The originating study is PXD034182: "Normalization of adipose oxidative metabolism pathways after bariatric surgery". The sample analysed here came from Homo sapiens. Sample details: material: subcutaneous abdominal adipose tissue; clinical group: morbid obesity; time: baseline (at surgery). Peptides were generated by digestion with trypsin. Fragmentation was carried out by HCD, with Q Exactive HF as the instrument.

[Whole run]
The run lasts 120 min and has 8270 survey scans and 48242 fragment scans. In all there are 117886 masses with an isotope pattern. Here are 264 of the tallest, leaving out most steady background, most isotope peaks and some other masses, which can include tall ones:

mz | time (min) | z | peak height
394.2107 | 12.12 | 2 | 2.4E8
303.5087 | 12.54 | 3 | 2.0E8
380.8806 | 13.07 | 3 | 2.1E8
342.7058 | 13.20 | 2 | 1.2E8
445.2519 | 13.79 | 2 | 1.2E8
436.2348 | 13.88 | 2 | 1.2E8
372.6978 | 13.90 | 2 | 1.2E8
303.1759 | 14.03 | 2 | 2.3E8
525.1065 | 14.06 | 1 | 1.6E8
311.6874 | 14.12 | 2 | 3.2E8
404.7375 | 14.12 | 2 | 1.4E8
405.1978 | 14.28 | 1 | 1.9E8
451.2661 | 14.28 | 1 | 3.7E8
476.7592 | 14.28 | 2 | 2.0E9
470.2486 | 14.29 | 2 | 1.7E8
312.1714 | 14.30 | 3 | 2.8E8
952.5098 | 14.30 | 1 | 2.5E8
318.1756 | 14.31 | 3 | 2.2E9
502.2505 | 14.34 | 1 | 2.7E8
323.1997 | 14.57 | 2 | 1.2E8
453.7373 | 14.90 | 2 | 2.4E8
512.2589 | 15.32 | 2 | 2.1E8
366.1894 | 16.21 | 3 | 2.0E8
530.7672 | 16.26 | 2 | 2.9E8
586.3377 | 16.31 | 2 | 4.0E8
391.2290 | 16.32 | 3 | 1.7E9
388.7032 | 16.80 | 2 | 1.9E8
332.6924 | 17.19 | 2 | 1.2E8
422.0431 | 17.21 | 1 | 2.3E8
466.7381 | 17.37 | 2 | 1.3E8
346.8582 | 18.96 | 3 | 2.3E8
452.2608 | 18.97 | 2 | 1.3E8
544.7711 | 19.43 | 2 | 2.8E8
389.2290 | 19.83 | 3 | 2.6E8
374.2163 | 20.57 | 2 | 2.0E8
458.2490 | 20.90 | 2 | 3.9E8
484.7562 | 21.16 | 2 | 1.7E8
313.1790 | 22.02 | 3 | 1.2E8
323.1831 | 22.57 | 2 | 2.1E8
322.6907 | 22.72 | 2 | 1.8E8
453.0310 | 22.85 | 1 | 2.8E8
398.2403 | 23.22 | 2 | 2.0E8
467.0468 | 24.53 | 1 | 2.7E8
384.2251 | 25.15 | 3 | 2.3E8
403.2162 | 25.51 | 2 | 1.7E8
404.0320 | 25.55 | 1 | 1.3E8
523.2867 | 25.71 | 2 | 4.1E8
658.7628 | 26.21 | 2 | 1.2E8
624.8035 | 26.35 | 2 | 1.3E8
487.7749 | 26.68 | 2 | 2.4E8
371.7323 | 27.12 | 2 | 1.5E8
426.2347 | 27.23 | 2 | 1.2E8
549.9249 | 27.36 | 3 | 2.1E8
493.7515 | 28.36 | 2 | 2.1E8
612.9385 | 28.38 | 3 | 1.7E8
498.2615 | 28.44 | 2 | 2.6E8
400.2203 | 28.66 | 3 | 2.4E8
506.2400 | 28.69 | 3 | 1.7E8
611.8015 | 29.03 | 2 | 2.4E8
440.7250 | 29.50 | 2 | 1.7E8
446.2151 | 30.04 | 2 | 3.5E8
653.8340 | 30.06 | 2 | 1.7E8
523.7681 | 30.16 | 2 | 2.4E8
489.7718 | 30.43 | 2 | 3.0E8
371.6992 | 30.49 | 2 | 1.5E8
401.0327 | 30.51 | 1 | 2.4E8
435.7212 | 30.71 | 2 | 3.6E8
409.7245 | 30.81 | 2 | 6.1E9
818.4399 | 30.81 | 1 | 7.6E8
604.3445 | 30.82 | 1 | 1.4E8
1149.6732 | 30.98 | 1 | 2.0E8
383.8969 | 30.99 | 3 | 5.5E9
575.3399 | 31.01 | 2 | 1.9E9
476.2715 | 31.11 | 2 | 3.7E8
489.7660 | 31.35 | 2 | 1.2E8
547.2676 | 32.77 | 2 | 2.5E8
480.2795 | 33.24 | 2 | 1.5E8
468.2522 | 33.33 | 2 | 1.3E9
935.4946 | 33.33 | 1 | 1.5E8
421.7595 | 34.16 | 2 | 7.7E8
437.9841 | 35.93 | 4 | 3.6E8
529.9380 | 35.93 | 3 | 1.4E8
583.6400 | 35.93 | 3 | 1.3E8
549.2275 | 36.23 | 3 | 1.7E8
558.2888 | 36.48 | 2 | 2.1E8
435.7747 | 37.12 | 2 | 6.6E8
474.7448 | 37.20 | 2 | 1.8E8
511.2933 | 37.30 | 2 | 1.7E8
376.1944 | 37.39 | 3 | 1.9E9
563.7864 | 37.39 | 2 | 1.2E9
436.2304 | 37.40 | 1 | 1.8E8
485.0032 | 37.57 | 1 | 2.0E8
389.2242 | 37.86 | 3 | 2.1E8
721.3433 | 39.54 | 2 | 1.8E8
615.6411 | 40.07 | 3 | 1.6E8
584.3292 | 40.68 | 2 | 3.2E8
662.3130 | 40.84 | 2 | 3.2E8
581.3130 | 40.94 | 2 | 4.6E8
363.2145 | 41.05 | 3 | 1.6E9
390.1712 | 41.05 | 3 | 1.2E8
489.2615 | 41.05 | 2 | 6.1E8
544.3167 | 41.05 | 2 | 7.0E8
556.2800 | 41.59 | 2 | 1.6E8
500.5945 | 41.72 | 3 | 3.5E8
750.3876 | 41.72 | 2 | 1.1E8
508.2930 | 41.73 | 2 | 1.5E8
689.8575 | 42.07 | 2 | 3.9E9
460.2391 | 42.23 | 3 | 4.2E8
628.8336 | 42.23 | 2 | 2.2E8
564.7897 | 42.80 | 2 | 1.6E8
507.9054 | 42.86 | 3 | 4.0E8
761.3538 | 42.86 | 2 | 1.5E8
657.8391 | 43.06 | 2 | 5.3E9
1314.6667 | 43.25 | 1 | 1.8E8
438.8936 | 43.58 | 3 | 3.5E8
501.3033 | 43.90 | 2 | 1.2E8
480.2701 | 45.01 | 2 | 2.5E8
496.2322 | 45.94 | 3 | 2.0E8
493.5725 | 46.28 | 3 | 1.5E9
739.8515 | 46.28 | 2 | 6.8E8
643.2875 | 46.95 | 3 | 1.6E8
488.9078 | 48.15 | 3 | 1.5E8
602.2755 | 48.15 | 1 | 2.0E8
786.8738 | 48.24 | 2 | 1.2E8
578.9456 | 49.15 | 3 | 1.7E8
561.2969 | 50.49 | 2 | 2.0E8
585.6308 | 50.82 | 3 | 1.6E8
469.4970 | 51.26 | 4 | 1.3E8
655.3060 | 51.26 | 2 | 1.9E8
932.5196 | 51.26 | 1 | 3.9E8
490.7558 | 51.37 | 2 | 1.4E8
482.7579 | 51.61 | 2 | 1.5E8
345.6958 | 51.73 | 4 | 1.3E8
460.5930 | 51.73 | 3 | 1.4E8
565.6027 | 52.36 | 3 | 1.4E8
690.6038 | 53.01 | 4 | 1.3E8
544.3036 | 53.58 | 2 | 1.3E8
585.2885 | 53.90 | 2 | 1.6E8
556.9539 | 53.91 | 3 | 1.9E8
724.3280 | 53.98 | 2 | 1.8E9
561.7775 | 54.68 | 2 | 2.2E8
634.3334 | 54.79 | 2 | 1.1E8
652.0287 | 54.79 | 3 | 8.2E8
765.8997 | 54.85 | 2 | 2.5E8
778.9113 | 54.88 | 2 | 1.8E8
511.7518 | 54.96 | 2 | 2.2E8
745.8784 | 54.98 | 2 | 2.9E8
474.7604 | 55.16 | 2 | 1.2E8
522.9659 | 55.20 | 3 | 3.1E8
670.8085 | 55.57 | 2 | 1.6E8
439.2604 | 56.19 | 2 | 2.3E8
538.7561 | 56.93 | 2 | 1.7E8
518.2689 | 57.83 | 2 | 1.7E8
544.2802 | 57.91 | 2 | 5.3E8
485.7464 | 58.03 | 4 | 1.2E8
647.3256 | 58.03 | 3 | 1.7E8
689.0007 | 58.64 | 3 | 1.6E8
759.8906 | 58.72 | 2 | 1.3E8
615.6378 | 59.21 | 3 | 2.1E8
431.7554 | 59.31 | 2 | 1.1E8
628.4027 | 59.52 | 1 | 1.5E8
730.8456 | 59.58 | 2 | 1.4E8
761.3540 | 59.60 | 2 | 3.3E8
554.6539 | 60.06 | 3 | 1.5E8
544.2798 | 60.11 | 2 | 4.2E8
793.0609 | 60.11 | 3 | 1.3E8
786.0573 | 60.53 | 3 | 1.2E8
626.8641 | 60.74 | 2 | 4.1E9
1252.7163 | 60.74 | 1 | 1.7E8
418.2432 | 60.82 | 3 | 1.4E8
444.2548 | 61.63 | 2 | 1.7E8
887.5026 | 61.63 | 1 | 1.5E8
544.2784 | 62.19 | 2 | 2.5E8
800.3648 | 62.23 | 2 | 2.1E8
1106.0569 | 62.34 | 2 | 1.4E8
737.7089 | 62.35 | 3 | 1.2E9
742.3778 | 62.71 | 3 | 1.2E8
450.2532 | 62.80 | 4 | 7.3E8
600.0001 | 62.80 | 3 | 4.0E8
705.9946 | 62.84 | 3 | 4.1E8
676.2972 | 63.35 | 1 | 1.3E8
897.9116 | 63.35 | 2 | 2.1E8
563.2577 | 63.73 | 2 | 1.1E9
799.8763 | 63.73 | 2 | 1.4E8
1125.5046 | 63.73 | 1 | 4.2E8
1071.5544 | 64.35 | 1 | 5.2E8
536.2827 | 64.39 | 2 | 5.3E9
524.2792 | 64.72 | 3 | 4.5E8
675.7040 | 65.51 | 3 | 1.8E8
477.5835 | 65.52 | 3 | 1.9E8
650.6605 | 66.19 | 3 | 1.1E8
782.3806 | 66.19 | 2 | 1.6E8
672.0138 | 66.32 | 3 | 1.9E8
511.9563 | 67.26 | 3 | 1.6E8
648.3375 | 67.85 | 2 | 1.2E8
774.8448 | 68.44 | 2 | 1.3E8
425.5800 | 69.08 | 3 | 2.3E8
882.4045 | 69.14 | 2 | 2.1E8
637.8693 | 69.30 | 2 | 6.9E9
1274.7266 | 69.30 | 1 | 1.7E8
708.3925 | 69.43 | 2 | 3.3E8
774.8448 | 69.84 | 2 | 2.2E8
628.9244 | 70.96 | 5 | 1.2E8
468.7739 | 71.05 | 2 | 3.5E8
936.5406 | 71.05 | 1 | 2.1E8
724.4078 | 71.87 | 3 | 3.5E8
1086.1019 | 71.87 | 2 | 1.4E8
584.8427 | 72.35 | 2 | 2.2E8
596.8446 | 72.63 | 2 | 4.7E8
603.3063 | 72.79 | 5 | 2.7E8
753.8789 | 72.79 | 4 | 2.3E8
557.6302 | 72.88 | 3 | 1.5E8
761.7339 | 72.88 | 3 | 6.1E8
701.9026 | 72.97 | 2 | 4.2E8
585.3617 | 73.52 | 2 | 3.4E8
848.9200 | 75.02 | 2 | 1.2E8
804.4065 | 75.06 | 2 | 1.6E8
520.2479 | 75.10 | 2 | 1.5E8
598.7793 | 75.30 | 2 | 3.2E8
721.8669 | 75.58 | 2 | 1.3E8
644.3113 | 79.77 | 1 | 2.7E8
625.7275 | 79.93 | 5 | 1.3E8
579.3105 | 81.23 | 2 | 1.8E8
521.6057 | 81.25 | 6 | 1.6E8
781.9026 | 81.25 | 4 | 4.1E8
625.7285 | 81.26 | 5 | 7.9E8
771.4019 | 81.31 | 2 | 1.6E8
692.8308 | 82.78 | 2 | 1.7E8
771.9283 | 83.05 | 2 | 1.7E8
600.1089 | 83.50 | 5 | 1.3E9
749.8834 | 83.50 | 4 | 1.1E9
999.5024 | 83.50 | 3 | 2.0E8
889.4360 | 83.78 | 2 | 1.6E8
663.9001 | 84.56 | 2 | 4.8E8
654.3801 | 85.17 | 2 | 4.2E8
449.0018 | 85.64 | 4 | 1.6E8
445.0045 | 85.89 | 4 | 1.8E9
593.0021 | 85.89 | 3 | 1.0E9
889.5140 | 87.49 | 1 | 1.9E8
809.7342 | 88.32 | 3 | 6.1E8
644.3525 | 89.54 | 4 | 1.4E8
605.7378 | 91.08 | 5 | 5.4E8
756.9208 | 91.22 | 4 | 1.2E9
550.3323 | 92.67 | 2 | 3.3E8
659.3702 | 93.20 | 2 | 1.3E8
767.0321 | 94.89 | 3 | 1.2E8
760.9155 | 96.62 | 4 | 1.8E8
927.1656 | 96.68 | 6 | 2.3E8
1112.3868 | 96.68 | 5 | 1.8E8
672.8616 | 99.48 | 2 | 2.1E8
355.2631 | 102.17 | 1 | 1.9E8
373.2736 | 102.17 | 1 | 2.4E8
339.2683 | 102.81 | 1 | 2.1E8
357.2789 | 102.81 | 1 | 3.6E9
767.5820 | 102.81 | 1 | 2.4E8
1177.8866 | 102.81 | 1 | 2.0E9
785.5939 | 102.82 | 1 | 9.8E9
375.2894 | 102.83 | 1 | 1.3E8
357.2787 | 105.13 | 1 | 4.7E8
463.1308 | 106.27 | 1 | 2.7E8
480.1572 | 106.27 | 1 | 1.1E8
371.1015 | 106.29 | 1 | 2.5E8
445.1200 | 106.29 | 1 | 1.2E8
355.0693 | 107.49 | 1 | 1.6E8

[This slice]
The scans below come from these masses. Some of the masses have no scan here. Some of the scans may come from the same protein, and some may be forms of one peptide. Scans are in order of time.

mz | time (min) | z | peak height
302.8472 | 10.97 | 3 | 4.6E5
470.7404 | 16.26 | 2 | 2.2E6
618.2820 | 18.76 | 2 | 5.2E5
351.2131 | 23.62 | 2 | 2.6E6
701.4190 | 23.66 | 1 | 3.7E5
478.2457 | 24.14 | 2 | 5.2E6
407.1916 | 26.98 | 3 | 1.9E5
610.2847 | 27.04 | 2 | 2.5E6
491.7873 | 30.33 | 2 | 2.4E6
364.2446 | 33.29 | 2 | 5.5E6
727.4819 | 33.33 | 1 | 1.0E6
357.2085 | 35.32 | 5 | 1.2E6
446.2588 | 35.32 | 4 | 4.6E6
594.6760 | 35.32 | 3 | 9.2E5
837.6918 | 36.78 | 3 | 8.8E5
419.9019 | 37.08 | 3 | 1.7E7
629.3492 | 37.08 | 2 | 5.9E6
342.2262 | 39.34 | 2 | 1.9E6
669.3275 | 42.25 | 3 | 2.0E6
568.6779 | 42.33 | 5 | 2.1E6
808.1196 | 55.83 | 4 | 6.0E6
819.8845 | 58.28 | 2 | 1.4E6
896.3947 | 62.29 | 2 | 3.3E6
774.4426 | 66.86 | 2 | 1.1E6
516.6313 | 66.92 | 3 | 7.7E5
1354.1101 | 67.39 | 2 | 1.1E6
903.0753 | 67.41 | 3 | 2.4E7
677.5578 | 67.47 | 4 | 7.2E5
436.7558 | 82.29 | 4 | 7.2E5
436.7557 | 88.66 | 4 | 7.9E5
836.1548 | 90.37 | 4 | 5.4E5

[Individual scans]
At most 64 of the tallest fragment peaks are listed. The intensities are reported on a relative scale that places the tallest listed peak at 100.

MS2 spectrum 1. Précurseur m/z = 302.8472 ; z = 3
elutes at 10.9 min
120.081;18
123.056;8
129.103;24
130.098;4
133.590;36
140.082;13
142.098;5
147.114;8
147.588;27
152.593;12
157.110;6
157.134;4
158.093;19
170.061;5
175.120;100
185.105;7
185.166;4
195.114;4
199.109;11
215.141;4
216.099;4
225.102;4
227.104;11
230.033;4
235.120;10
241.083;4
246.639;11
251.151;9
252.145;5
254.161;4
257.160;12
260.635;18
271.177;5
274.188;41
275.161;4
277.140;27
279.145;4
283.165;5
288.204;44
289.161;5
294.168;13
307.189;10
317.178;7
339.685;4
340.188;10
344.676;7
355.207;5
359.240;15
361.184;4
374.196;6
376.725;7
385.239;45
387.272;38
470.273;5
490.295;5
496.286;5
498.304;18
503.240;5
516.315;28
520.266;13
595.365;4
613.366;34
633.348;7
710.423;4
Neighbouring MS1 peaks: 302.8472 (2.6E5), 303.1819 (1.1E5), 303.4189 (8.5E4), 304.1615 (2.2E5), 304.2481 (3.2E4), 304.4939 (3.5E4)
Explained peaks: 175.120 [y1 +R] | 274.188 [y2 +V] | 387.272 [y3 +L] | 195.114 [b3^2 +KLM[Oxidation]] | 520.266 [b4 +M] | 260.635 [b4^2] | 633.348 [b5 +L] | 317.178 [b5^2] | 157.110 [y1-H2O] | 158.093 [y1-NH3] | 257.160 [y2-NH3] | 503.240 [b4-NH3]
Plausible peptides:
#1 KLM[Oxidation]MLVR (confidence 55%)
#2 KLMM[Oxidation]LVR (confidence 40%)

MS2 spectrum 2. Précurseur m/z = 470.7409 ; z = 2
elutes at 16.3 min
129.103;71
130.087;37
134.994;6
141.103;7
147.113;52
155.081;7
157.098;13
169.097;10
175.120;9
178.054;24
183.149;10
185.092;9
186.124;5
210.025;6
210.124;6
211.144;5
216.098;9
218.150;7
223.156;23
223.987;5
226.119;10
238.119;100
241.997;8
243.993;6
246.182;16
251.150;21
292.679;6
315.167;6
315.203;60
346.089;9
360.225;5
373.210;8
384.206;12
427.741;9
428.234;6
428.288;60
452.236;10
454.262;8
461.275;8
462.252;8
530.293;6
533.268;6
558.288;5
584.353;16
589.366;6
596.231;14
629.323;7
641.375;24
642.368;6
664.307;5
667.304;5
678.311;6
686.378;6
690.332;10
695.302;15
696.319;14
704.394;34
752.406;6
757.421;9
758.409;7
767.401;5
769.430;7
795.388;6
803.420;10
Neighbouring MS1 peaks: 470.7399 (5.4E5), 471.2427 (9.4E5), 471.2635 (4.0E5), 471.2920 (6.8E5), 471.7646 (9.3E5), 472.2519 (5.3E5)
Explained peaks: 147.113 [y1 +K] | 246.182 [y2 +V] | 690.332 [y6] | 803.420 [y7 +L] | 251.150 [b2 +HL] | 596.231 [b5 +N[Deamidated]DD] | 695.302 [b6 +V] | 129.103 [y1-H2O] | 130.087 [y1-NH3] | 223.156 [a2] | 667.304 [a6] | 346.089 [internal-N[Deamidated]DD]
Plausible peptides:
#1 HLN[Deamidated]DDVVK (confidence 95%)

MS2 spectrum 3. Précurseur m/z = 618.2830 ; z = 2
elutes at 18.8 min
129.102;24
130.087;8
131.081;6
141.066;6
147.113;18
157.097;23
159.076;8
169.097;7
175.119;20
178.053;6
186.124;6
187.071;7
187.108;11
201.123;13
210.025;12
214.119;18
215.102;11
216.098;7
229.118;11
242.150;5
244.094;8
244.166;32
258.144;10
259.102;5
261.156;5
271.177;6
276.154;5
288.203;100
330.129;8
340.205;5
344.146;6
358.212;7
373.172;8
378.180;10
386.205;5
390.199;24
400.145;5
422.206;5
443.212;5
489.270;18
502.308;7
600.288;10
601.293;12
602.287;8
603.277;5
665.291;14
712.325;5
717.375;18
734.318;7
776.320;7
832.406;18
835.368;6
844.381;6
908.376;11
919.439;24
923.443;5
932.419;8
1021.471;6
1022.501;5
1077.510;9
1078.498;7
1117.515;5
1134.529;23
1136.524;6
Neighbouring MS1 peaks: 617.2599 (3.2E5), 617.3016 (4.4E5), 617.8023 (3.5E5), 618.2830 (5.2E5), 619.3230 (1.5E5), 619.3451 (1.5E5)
Explained peaks: 147.113 [y1 +K] | 422.206 [y3 +M[Oxidation]Q] | 665.291 [y6 +GAD] | 908.376 [y8 +DQ] | 215.102 [b2 +VD] | 443.212 [b4 +ID] | 129.102 [y1-H2O] | 130.087 [y1-NH3] | 258.144 [y2-NH3] | 601.293 [y6-CH4SO] | 776.320 [y7-NH3] | 844.381 [y8-CH4SO] | 187.108 [a2]
Plausible peptides:
#1 VDIDQGADM[Oxidation]QK (confidence 90%)
Further peaks fit a co-eluting peptide: VGGTSDVEVNEK, 2+, precursor 617.30. Ions: 157.097 [b2] | 214.119 [b3] | 276.154 [y2] | 390.199 [y3] | 489.270 [y4] | 717.375 [y6] | 832.406 [y7] | 919.439 [y8] | 1077.510 [y10] | 1134.529 [y11]

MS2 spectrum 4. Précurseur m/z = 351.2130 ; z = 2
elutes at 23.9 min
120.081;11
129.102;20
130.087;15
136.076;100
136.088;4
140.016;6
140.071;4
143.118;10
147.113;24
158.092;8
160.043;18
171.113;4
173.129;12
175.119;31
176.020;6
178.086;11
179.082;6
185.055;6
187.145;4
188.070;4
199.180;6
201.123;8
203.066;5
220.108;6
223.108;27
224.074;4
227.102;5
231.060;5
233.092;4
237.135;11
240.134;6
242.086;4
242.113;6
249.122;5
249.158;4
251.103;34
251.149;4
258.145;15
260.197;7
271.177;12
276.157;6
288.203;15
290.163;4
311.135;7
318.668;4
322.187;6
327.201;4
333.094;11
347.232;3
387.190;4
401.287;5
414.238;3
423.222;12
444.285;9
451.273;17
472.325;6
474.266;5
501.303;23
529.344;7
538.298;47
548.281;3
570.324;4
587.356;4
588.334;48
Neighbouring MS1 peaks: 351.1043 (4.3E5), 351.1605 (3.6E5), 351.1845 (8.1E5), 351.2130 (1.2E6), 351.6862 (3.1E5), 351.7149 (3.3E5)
Explained peaks: 147.113 [y1 +K] | 260.197 [y2 +L] | 347.232 [y3 +S] | 444.285 [y4 +P] | 501.303 [y5 +G] | 588.334 [y6 +S] | 201.123 [b2 +LS] | 258.145 [b3 +G] | 129.102 [y1-H2O] | 130.087 [y1-NH3] | 570.324 [y6-H2O] | 240.134 [b3-H2O] | 173.129 [a2] | 242.113 [internal-SGP]
Plausible peptides:
#1 LSGPSLK (confidence 99%)

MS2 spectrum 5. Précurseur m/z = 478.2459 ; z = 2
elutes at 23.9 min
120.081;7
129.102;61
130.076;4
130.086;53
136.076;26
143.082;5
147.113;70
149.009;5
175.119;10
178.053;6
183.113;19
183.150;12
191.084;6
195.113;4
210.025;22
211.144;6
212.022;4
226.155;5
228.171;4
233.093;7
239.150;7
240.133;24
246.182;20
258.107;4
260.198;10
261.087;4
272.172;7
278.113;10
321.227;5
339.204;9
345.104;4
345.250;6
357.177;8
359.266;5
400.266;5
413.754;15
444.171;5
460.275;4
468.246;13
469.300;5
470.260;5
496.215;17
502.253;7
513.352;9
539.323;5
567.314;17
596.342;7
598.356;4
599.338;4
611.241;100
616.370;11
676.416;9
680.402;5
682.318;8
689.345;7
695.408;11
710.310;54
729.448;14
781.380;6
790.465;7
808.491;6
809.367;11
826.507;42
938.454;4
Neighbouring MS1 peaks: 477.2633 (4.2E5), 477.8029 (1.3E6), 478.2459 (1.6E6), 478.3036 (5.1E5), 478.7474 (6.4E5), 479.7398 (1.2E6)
Against scan 2, this peptide measures about 15.01 Da heavier. Shared peaks include scan 2's y1 and y2. Shifted by that mass: scan 2's b5 to 611.241, b6 to 710.310.
Explained peaks: 147.113 [y1 +K] | 246.182 [y2 +V] | 345.250 [y3 +V] | 460.275 [y4 +D] | 689.345 [y6 +ND] | 496.215 [b4] | 611.241 [b5 +D] | 710.310 [b6 +V] | 129.102 [y1-H2O] | 130.086 [y1-NH3] | 228.171 [y2-H2O] | 239.150 [a2] | 682.318 [a6] | 345.104 [internal-NDD] | 444.171 [internal-NDDV]
Plausible peptides:
#1 H[Oxidation]LNDDVVK (confidence 70%)

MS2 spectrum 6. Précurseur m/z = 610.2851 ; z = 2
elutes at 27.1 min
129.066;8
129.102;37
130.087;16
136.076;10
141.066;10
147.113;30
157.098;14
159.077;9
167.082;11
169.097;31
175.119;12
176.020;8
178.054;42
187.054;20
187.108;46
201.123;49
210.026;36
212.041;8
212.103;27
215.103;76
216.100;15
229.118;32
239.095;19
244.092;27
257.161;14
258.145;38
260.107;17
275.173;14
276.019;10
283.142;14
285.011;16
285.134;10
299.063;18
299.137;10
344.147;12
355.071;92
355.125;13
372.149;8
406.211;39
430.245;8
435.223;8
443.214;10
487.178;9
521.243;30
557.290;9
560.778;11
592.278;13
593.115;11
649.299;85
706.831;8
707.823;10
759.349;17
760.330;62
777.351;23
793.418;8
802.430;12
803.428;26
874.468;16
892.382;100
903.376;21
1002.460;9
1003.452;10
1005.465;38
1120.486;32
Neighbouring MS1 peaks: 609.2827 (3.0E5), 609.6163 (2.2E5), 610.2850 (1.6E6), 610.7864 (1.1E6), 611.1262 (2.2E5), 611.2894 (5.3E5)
Compared with scan 3, this peptide measures about 16.00 Da lighter. Shared peaks include scan 3's b2, b4 and y1. Shifted by that mass: scan 3's y3 to 406.211, y6 to 649.299, y8 to 892.382.
Explained peaks: 147.113 [y1 +K] | 275.173 [y2 +Q] | 406.211 [y3 +M] | 521.243 [y4 +D] | 592.278 [y5 +A] | 649.299 [y6 +G] | 777.351 [y7 +Q] | 892.382 [y8 +D] | 1005.465 [y9 +I] | 1120.486 [y10 +D] | 215.103 [b2 +VD] | 443.214 [b4 +ID] | 129.102 [y1-H2O] | 130.087 [y1-NH3] | 257.161 [y2-H2O] | 258.145 [y2-NH3] | 759.349 [y7-H2O] | 760.330 [y7-NH3] | 187.108 [a2] | 129.066 [internal-GA] | 201.123 [internal-DI-CO] | 229.118 [internal-DI] | 244.092 [internal-DQ] | 260.107 [internal-MQ] | 344.147 [internal-DID] | 372.149 [internal-DQGA]
Plausible peptides:
#1 VDIDQGADMQK (confidence 99%)

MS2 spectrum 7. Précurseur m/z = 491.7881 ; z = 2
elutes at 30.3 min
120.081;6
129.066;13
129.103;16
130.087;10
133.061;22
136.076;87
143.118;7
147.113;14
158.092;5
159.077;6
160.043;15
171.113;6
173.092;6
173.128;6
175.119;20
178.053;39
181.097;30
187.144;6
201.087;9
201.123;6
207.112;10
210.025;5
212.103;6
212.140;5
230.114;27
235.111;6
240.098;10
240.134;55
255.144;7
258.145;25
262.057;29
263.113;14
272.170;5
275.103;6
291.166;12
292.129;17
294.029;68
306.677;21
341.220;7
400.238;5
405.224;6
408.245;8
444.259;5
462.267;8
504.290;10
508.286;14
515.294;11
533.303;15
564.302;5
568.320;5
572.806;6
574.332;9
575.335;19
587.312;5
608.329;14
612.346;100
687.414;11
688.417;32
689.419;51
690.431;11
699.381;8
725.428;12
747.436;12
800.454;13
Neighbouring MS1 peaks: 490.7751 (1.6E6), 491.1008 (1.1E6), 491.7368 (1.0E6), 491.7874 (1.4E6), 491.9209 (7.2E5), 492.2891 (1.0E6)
Explained peaks: 175.119 [y1 +R] | 272.170 [y2 +P] | 444.259 [y4 +AT] | 515.294 [y5 +A] | 612.346 [y6 +P] | 306.677 [y6^2] | 725.428 [y7 +L] | 159.077 [b2 +AS] | 258.145 [b3 +V] | 158.092 [y1-NH3] | 255.144 [y2-NH3] | 240.134 [b3-H2O]
Plausible peptides:
#1 ASVLPAATPR (confidence 99%)

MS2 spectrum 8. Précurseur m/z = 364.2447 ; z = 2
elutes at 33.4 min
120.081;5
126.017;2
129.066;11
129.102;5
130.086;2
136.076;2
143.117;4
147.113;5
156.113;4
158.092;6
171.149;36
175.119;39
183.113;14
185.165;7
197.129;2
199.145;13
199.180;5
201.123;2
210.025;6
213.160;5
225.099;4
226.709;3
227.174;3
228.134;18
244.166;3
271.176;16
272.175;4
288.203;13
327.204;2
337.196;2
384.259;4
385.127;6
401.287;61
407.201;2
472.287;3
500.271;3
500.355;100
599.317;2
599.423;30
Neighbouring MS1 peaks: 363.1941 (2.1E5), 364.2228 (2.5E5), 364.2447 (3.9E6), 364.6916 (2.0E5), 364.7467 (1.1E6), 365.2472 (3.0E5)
Explained peaks: 175.119 [y1 +R] | 288.203 [y2 +L] | 401.287 [y3 +I] | 500.355 [y4 +V] | 599.423 [y5 +V] | 129.066 [b2 +GA] | 228.134 [b3 +V] | 327.204 [b4 +V] | 158.092 [y1-NH3] | 271.176 [y2-NH3] | 384.259 [y3-NH3] | 171.149 [internal-VV-CO] | 185.165 [internal-VI-CO] | 199.145 [internal-VV] | 199.180 [internal-IL-CO] | 213.160 [internal-VI] | 227.174 [internal-IL]
Plausible peptides:
#1 GAVVILR (confidence 99%)

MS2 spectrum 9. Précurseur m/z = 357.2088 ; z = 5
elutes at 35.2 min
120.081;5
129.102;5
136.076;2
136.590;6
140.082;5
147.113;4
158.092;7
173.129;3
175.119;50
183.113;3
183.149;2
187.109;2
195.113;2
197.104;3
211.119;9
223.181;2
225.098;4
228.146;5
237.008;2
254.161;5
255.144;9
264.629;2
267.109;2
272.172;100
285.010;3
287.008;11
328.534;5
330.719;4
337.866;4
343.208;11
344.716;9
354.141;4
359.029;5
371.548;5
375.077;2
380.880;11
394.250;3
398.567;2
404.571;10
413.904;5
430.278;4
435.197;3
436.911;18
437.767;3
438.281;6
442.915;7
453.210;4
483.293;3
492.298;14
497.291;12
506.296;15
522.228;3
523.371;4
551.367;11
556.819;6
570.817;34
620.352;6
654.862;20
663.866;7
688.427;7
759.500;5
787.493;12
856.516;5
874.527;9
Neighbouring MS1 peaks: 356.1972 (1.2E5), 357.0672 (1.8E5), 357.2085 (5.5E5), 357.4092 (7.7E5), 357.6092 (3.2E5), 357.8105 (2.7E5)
Explained peaks: 175.119 [y1 +R] | 272.172 [y2 +P] | 136.590 [y2^2] | 343.208 [y3 +A] | 228.146 [b2 +AR] | 438.281 [b4 +PI] | 551.367 [b5 +L] | 688.427 [b6 +H] | 344.716 [b6^2] | 787.493 [b7 +V] | 394.250 [b7^2] | 874.527 [b8 +S] | 437.767 [b8^2] | 506.296 [b9^2 +H] | 337.866 [b9^3] | 570.817 [b10^2 +E] | 380.880 [b10^3] | 620.352 [b11^2 +V] | 413.904 [b11^3] | 663.866 [b12^2 +S] | 442.915 [b12^3] | 158.092 [y1-NH3] | 254.161 [y2-H2O] | 255.144 [y2-NH3] | 211.119 [b2-NH3] | 856.516 [b8-H2O] | 497.291 [b9-H2O^2] | 654.862 [b12-H2O^2] | 523.371 [a5] | 759.500 [a7] | 187.109 [internal-VS] | 197.104 [internal-SH-CO] | 225.098 [internal-SH] | 267.109 [internal-HE] | 354.141 [internal-SHE] | 453.210 [internal-VSHE]
Plausible peptides:
#1 ARPILHVSHEVSIAPR (confidence 99%)

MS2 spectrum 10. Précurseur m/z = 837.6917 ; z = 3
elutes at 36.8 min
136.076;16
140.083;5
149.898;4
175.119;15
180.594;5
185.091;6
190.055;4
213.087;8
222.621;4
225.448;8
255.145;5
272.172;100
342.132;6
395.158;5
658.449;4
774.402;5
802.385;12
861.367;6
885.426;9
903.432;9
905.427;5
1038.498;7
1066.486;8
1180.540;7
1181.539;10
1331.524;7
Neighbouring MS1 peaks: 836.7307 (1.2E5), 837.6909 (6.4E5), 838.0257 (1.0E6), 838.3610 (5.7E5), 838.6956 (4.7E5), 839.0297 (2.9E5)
Explained peaks: 175.119 [y1 +R] | 272.172 [y2 +P] | 861.367 [y7] | 1331.524 [y11] | 802.385 [b7] | 903.432 [b8 +T] | 1066.486 [b9 +Y] | 1180.540 [b10 +N] | 255.145 [y2-NH3] | 885.426 [b8-H2O] | 1038.498 [a9] | 185.091 [internal-PD-CO] | 213.087 [internal-PD] | 342.132 [internal-PDE] | 136.076 [imm(Y)]
Plausible peptides:
#1 RVSVC[Carbamidomethyl]AETYNPDEEEEDTDPR (confidence 90%)

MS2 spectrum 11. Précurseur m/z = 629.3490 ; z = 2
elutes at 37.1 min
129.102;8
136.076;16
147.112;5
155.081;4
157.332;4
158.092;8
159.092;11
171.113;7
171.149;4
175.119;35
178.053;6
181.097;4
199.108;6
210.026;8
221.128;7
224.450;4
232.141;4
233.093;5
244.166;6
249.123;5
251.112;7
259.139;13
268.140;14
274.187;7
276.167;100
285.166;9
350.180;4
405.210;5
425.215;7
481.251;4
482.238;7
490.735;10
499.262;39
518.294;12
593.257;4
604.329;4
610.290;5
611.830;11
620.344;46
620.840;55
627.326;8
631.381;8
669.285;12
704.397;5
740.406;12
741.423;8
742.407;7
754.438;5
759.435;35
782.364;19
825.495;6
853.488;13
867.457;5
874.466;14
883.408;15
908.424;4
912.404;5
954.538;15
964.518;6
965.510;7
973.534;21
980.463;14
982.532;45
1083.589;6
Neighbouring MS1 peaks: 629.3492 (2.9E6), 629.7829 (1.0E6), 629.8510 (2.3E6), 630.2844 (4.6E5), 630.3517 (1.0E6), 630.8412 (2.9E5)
Explained peaks: 175.119 [y1 +R] | 276.167 [y2 +T] | 405.210 [y3 +E] | 518.294 [y4 +L] | 631.381 [y5 +I] | 759.435 [y6 +Q] | 874.466 [y7 +D] | 973.534 [y8 +V] | 285.166 [b2 +QR] | 499.262 [b4 +VD] | 627.326 [b5 +Q] | 740.406 [b6 +I] | 853.488 [b7 +L] | 982.532 [b8 +E] | 1083.589 [b9 +T] | 158.092 [y1-NH3] | 259.139 [y2-NH3] | 741.423 [y6-H2O] | 742.407 [y6-NH3] | 268.140 [b2-NH3] | 481.251 [b4-H2O] | 482.238 [b4-NH3] | 610.290 [b5-NH3] | 964.518 [b8-H2O] | 965.510 [b8-NH3] | 825.495 [a7] | 954.538 [a8] | 620.344 [prec-H2O^2] | 620.840 [prec-NH3^2]
Plausible peptides:
#1 QRVDQILETR (confidence 99%)

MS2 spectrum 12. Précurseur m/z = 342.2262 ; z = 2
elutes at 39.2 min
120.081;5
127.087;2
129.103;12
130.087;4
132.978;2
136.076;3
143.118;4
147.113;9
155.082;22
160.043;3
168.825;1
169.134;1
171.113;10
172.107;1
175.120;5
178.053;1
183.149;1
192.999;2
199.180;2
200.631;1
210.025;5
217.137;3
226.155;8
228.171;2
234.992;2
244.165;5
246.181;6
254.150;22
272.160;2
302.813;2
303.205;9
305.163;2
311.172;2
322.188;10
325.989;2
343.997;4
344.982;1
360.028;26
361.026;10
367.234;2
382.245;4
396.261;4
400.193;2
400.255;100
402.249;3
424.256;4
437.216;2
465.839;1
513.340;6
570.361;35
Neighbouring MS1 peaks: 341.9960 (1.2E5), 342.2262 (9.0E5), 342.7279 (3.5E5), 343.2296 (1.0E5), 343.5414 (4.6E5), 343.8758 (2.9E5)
Explained peaks: 147.113 [y1 +K] | 246.181 [y2 +V] | 303.205 [y3 +G] | 400.255 [y4 +P] | 200.631 [y4^2] | 513.340 [y5 +I] | 570.361 [y6 +G] | 171.113 [b2 +IG] | 129.103 [y1-H2O] | 130.087 [y1-NH3] | 228.171 [y2-H2O] | 382.245 [y4-H2O] | 143.118 [a2] | 127.087 [internal-PG-CO] | 155.082 [internal-PG] | 254.150 [internal-PGV] | 367.234 [internal-IPGV]
Plausible peptides:
#1 IGIPGVK (confidence 99%)

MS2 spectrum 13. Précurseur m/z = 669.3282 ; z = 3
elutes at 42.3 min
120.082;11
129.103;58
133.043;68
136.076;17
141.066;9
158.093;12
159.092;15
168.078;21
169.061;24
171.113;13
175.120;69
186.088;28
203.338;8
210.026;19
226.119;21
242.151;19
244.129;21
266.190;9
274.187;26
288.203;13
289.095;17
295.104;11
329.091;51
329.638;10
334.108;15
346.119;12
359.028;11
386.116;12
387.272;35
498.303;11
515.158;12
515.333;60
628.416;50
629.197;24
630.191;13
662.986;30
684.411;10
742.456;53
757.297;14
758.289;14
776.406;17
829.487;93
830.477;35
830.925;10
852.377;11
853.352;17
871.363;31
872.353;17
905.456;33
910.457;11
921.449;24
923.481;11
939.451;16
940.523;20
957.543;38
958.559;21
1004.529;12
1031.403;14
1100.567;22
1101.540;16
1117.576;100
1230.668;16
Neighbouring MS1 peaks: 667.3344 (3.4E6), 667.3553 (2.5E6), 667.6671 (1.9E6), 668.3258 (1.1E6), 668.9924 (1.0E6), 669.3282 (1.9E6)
Explained peaks: 175.120 [y1 +R] | 274.187 [y2 +V] | 387.272 [y3 +L] | 515.333 [y4 +Q] | 628.416 [y5 +L] | 742.456 [y6 +N] | 829.487 [y7 +S] | 957.543 [y8 +Q] | 1117.576 [y9 +C[Carbamidomethyl]] | 1230.668 [y10 +I] | 910.457 [y15^2] | 186.088 [b2 +QG] | 346.119 [b3 +C[Carbamidomethyl]] | 498.303 [y4-NH3] | 940.523 [y8-NH3] | 1100.567 [y9-NH3] | 168.078 [b2-H2O] | 169.061 [b2-NH3] | 329.091 [b3-NH3] | 386.116 [b4-NH3] | 515.158 [b5-NH3] | 629.197 [b6-H2O] | 630.191 [b6-NH3] | 757.297 [b7-H2O] | 758.289 [b7-NH3] | 871.363 [b8-NH3] | 1031.403 [b9-NH3] | 158.093 [a2] | 662.986 [prec-H2O^3] | 242.151 [internal-LQ] | 244.129 [internal-DK] | 289.095 [internal-C[Carbamidomethyl]Q] | 133.043 [imm(C(cam))]
Plausible peptides:
#1 QGC[Carbamidomethyl]GEDKIC[Carbamidomethyl]QSNLQLVR with an M+1 precursor (confidence 99%)

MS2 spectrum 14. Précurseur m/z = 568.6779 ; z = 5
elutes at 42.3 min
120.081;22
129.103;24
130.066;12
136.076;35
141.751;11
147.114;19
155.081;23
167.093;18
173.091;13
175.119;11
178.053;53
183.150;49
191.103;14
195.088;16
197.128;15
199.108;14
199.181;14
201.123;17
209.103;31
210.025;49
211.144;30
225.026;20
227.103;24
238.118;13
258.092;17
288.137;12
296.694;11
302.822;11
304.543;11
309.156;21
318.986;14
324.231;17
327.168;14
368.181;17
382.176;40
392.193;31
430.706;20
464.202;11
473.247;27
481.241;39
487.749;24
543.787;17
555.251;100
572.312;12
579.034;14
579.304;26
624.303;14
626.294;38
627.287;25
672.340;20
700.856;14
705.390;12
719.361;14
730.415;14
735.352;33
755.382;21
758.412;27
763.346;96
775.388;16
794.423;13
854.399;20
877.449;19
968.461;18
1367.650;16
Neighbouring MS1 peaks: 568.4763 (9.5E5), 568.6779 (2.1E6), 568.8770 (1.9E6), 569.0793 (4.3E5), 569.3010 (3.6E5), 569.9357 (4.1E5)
Explained peaks: 191.103 [y2 +TA] | 555.251 [b5] | 626.294 [b6 +A] | 763.346 [b7 +H] | 382.176 [b7^2] | 430.706 [b8^2 +P] | 543.787 [b10^2 +IL] | 579.304 [b11^2 +A] | 672.340 [b13^2 +AD] | 700.856 [b14^2 +G] | 173.091 [y2-H2O] | 327.168 [y4-H2O] | 481.241 [y6-H2O] | 735.352 [a7] | 309.156 [internal-PGPG] | 324.231 [internal-PIL]
Plausible peptides:
#1 REGPDAHPILAADGHPELGPDGHPGPGTA with an M+1 precursor (confidence 90%)

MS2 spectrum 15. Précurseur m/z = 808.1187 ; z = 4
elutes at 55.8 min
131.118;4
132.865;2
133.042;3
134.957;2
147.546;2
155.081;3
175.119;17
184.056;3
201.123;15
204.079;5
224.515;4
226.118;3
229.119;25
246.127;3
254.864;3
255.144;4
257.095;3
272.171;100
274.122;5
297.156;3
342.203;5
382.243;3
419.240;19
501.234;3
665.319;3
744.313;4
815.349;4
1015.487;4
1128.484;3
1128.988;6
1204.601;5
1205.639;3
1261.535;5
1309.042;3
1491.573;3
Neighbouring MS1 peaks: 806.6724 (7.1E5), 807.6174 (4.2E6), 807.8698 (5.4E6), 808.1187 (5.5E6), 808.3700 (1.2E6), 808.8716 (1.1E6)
Explained peaks: 175.119 [y1 +R] | 272.171 [y2 +P] | 1015.487 [y9] | 229.119 [b2 +VE] | 342.203 [b3 +L] | 255.144 [y2-NH3] | 201.123 [a2] | 155.081 [internal-GP] | 246.127 [internal-LC[Carbamidomethyl]-CO] | 274.122 [internal-LC[Carbamidomethyl]] | 501.234 [internal-KEQD] | 133.042 [imm(C(cam))]
Plausible peptides:
#1 VELC[Carbamidomethyl]AQGSADLAHLDDGPYEAGGEKEQDPR with an M+2 precursor (confidence 55%)

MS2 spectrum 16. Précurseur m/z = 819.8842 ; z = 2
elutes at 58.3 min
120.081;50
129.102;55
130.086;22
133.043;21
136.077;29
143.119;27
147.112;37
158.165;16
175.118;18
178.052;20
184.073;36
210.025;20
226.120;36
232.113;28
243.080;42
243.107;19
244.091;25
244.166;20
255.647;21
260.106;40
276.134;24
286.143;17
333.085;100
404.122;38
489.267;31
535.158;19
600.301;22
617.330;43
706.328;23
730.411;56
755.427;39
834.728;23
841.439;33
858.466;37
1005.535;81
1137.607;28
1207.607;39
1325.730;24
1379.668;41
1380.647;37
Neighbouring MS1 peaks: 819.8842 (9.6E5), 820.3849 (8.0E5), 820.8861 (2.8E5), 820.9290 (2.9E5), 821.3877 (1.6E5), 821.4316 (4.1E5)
Explained peaks: 147.112 [y1 +K] | 489.267 [y4 +ENV] | 617.330 [y5 +Q] | 730.411 [y6 +L] | 858.466 [y7 +Q] | 1005.535 [y8 +F] | 1207.607 [y10 +AM] | 1379.668 [y12 +GD] | 260.106 [b2 +VC[Carbamidomethyl]] | 129.102 [y1-H2O] | 130.086 [y1-NH3] | 600.301 [y5-NH3] | 841.439 [y7-NH3] | 232.113 [a2] | 244.091 [internal-EN] | 276.134 [internal-FQ] | 333.085 [internal-C[Carbamidomethyl]GD] | 404.122 [internal-C[Carbamidomethyl]GDA] | 120.081 [imm(F)] | 133.043 [imm(C(cam))]
Plausible peptides:
#1 VC[Carbamidomethyl]GDAMFQLQENVK (confidence 99%)

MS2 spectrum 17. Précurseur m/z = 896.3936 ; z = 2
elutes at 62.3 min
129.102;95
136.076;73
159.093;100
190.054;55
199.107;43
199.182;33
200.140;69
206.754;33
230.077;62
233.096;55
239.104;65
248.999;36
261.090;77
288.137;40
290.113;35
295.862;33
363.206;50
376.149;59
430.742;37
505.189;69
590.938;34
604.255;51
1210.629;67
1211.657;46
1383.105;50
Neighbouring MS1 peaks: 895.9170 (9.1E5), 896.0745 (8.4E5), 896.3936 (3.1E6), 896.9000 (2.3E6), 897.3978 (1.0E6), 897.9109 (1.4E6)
Explained peaks: nothing assigned
Plausible peptides: unassigned

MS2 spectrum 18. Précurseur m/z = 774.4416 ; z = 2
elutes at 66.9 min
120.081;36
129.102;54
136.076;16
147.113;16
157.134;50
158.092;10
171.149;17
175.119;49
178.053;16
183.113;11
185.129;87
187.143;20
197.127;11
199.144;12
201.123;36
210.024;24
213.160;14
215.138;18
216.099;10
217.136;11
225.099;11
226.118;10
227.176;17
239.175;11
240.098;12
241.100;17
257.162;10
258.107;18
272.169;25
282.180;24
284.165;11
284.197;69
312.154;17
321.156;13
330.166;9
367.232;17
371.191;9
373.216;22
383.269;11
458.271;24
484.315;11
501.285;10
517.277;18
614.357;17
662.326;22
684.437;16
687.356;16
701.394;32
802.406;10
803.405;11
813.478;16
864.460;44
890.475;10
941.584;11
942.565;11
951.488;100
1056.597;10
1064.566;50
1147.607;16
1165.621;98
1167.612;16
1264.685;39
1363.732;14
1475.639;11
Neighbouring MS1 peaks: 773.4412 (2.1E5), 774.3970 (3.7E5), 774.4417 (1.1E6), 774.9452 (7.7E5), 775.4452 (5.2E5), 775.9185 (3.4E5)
Explained peaks: 175.119 [y1 +R] | 272.169 [y2 +P] | 373.216 [y3 +T] | 501.285 [y4 +Q] | 614.357 [y5 +L] | 701.394 [y6 +S] | 864.460 [y7 +Y] | 951.488 [y8 +S] | 1064.566 [y9 +L] | 1165.621 [y10 +T] | 1264.685 [y11 +V] | 1363.732 [y12 +V] | 185.129 [b2 +AI] | 284.197 [b3 +V] | 383.269 [b4 +V] | 484.315 [b5 +T] | 684.437 [b7 +LS] | 158.092 [y1-NH3] | 1147.607 [y10-H2O] | 157.134 [a2] | 171.149 [internal-VV-CO] | 183.113 [internal-VT-H2O] | 187.143 [internal-TL-CO] | 197.127 [internal-TL-H2O] | 199.144 [internal-VV] | 201.123 [internal-VT] | 213.160 [internal-IV] | 215.138 [internal-TL] | 136.076 [imm(Y)]
Plausible peptides:
#1 AIVVTLSYSLQTPR (confidence 99%)

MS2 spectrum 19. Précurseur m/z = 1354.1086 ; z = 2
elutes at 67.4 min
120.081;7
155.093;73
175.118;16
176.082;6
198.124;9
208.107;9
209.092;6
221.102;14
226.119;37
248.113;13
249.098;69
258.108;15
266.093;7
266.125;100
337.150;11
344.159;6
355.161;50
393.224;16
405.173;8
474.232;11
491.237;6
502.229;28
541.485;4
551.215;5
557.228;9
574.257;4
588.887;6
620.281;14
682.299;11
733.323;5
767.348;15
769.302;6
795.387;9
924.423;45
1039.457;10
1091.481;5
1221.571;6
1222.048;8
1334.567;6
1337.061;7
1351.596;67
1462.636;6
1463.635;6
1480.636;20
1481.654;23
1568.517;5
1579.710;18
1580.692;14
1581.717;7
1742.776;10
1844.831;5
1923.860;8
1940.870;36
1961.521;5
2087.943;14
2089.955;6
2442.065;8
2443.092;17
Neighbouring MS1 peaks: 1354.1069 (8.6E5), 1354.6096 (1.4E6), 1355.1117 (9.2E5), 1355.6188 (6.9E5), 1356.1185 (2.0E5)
Explained peaks: 175.118 [y1 +R] | 393.224 [y3 +AF] | 682.299 [y5 +C[Carbamidomethyl]E] | 795.387 [y6 +I] | 924.423 [y7 +E] | 1039.457 [y8 +D] | 1351.596 [y11 +PTN] | 1480.636 [y12 +E] | 1579.710 [y13 +V] | 1742.776 [y14 +Y] | 1940.870 [y16 +PT] | 2087.943 [y17 +F] | 2442.065 [y20 +PQE] | 266.125 [b2 +HQ] | 491.237 [b4 +PQ] | 620.281 [b5 +E] | 767.348 [b6 +F] | 1334.567 [y11-NH3] | 1462.636 [y12-H2O] | 1923.860 [y16-NH3] | 248.113 [b2-H2O] | 249.098 [b2-NH3] | 198.124 [internal-QP-CO] | 226.119 [internal-QP] | 258.108 [internal-QE] | 337.150 [internal-PQE-H2O] | 355.161 [internal-PQE] | 502.229 [internal-PQEF] | 120.081 [imm(F)] | 1463.635 [y12-H2O isotope]
Plausible peptides:
#1 HQPQEFPTYVEPTNDEIC[Carbamidomethyl]EAFR (confidence 99%)

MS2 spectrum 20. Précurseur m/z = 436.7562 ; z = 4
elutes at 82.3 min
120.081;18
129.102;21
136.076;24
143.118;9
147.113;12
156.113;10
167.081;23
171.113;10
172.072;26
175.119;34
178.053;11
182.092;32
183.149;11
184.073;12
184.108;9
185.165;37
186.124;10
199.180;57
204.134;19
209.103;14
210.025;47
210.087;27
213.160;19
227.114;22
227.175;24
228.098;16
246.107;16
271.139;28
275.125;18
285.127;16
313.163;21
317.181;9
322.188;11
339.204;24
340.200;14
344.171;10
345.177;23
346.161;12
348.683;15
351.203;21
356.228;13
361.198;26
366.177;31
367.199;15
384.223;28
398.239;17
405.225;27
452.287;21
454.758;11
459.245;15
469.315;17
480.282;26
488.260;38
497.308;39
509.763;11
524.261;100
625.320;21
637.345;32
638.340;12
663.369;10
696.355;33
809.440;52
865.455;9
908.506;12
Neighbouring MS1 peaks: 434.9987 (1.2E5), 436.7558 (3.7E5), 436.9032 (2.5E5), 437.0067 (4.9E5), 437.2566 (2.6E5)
Explained peaks: 147.113 [y1 +K] | 204.134 [y2 +G] | 351.203 [y3 +F] | 488.260 [y4 +H] | 227.175 [b2 +LL] | 398.239 [b4 +GN] | 497.308 [b5 +V] | 129.102 [y1-H2O] | 186.124 [y2-H2O] | 480.282 [b5-NH3] | 199.180 [a2] | 469.315 [a5] | 120.081 [imm(F)]
Plausible peptides:
#1 LLGNVM[Oxidation]VIILATHFGK with an M+2 precursor (confidence 75%)

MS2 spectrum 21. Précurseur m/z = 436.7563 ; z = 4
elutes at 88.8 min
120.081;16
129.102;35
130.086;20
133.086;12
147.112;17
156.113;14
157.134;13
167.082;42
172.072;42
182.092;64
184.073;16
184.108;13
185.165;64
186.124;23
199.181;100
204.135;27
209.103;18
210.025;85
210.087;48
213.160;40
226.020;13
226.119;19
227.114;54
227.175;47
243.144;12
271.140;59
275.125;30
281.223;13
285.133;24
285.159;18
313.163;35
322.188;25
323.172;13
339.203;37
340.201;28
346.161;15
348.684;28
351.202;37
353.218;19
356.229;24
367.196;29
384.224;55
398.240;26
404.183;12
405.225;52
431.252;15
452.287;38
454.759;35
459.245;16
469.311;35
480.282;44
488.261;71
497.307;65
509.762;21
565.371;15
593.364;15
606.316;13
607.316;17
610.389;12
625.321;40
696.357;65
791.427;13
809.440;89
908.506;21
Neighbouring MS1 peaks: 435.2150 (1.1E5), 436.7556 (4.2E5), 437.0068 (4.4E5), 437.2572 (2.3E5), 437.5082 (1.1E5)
Explained peaks: 147.112 [y1 +K] | 204.135 [y2 +G] | 351.202 [y3 +F] | 488.261 [y4 +H] | 227.175 [b2 +LL] | 398.240 [b4 +GN] | 497.307 [b5 +V] | 129.102 [y1-H2O] | 130.086 [y1-NH3] | 186.124 [y2-H2O] | 480.282 [b5-NH3] | 199.181 [a2] | 469.311 [a5] | 271.140 [internal-GNV] | 384.224 [internal-LGNV] | 120.081 [imm(F)]
Plausible peptides:
#1 LLGNVM[Oxidation]VIILATHFGK with an M+2 precursor (confidence 85%)

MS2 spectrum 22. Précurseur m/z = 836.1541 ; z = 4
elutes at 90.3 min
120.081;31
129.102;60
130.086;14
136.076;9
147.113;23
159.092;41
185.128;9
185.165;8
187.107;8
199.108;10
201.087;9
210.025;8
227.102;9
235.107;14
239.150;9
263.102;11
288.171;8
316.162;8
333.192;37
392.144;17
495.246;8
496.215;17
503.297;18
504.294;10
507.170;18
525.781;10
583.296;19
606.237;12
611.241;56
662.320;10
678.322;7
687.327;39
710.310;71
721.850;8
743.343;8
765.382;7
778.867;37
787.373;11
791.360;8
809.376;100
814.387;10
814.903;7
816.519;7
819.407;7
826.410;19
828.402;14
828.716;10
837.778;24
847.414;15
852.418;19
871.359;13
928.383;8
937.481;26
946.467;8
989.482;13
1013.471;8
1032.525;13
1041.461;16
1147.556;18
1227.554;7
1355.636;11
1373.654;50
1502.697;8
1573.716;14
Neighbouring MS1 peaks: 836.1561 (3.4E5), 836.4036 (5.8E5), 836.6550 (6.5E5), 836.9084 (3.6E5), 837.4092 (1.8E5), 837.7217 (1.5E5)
Explained peaks: 147.113 [y1 +K] | 333.192 [y2 +W] | 503.297 [y4 +GI] | 765.382 [y6 +FD] | 852.418 [y7 +S] | 989.482 [y8 +H] | 495.246 [y8^2] | 1147.556 [y10 +GT] | 1373.654 [y12 +PE] | 687.327 [y12^2] | 1502.697 [y13 +E] | 1573.716 [y14 +A] | 787.373 [y14^2] | 496.215 [b4] | 611.241 [b5 +D] | 710.310 [b6 +V] | 809.376 [b7 +V] | 937.481 [b8 +K] | 525.781 [b9^2 +I] | 583.296 [b10^2 +D] | 778.867 [b13^2 +FED] | 828.402 [b14^2 +V] | 129.102 [y1-H2O] | 130.086 [y1-NH3] | 316.162 [y2-NH3] | 1355.636 [y12-H2O] | 678.322 [y12-H2O^2] | 743.343 [y13-NH3^2] | 791.360 [b7-H2O] | 819.407 [b14-H2O^2] | 239.150 [a2] | 185.128 [internal-IA] | 199.108 [internal-EP-CO] | 201.087 [internal-AE] | 227.102 [internal-EP] | 235.107 [internal-SF] | 263.102 [internal-DF] | 392.144 [internal-DFE] | 507.170 [internal-DFED] | 120.081 [imm(F)] | 159.092 [imm(W)]
Plausible peptides:
#1 H[Oxidation]LNDDVVKIDFEDVIAEPEGTHSFDGIWK (confidence 70%)

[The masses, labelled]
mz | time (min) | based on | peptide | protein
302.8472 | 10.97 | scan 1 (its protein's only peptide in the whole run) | KLM[Oxidation]MLVR (site uncertain) | ZSWIM6 (rests on one peptide)
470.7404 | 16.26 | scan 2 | HLN[Deamidated]DDVVK | CAV1
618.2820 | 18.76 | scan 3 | VDIDQGADM[Oxidation]QK | ITGA7
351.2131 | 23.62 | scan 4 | LSGPSLK | AHNAK
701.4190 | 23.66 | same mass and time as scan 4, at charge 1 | LSGPSLK | AHNAK
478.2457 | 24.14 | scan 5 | H[Oxidation]LNDDVVK (uncertain) | CAV1, if the peptide is right
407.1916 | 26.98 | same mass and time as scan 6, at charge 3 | VDIDQGADMQK | ITGA7
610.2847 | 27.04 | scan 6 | VDIDQGADMQK | ITGA7
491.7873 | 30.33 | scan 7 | ASVLPAATPR | PRKAR2A
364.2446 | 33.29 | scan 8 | GAVVILR | ITGA7
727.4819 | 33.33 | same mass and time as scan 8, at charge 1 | GAVVILR | ITGA7
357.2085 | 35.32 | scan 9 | ARPILHVSHEVSIAPR | ITGA7
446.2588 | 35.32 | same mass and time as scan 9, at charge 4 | ARPILHVSHEVSIAPR | ITGA7
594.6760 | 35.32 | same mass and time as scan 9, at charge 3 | ARPILHVSHEVSIAPR | ITGA7
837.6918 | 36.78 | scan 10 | RVSVC[Carbamidomethyl]AETYNPDEEEEDTDPR | PRKAR2A
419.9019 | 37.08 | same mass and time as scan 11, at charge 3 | QRVDQILETR | ITGA7
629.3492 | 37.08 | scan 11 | QRVDQILETR | ITGA7
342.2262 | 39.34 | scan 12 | IGIPGVK | AHNAK
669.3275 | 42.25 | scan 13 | QGC[Carbamidomethyl]GEDKIC[Carbamidomethyl]QSNLQLVR with an M+1 precursor | ITGA7
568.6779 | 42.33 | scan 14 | REGPDAHPILAADGHPELGPDGHPGPGTA with an M+1 precursor | ITGA7
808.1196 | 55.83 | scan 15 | VELC[Carbamidomethyl]AQGSADLAHLDDGPYEAGGEKEQDPR with an M+2 precursor (uncertain) | ITGA7, if the peptide is right
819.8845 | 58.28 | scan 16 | VC[Carbamidomethyl]GDAMFQLQENVK | ITGA7
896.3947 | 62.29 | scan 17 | not assigned | -
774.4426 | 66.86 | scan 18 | AIVVTLSYSLQTPR | ITGA7
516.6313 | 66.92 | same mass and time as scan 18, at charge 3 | AIVVTLSYSLQTPR | ITGA7
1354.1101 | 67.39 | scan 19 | HQPQEFPTYVEPTNDEIC[Carbamidomethyl]EAFR | GC
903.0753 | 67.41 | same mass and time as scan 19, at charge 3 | HQPQEFPTYVEPTNDEIC[Carbamidomethyl]EAFR | GC
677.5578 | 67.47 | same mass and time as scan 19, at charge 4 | HQPQEFPTYVEPTNDEIC[Carbamidomethyl]EAFR | GC
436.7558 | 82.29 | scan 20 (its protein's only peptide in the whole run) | LLGNVM[Oxidation]VIILATHFGK with an M+2 precursor (uncertain) | HBE1 (or a close relative), if the peptide is right (rests on one peptide)
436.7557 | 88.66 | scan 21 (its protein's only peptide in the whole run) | LLGNVM[Oxidation]VIILATHFGK with an M+2 precursor | HBE1 (or a close relative) (rests on one peptide)
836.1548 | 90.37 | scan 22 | H[Oxidation]LNDDVVKIDFEDVIAEPEGTHSFDGIWK (uncertain) | CAV1, if the peptide is right

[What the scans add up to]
- Scans 3, 6, 8, 9, 11, 13, 14, 16 and 18: 8 peptides of Integrin alpha-7 (ITGA7, Q13683). These scans cover residues 106-116, 148-157, 336-342, 515-530, 614-627, 632-645, 679-695 and 1153-1181 of its 1181 residues. Scan 15 may belong here too.
- Scans 4 and 12: 2 peptides of Neuroblast differentiation-associated protein AHNAK (AHNAK, Q09666). These scans cover residues 4899-4905 and 5241-5247 of its 5890 residues.
- Scans 7 and 10: 2 peptides of cAMP-dependent protein kinase type II-alpha regulatory subunit (PRKAR2A, P13861). These scans cover residues 47-56 and 97-117 of its 404 residues.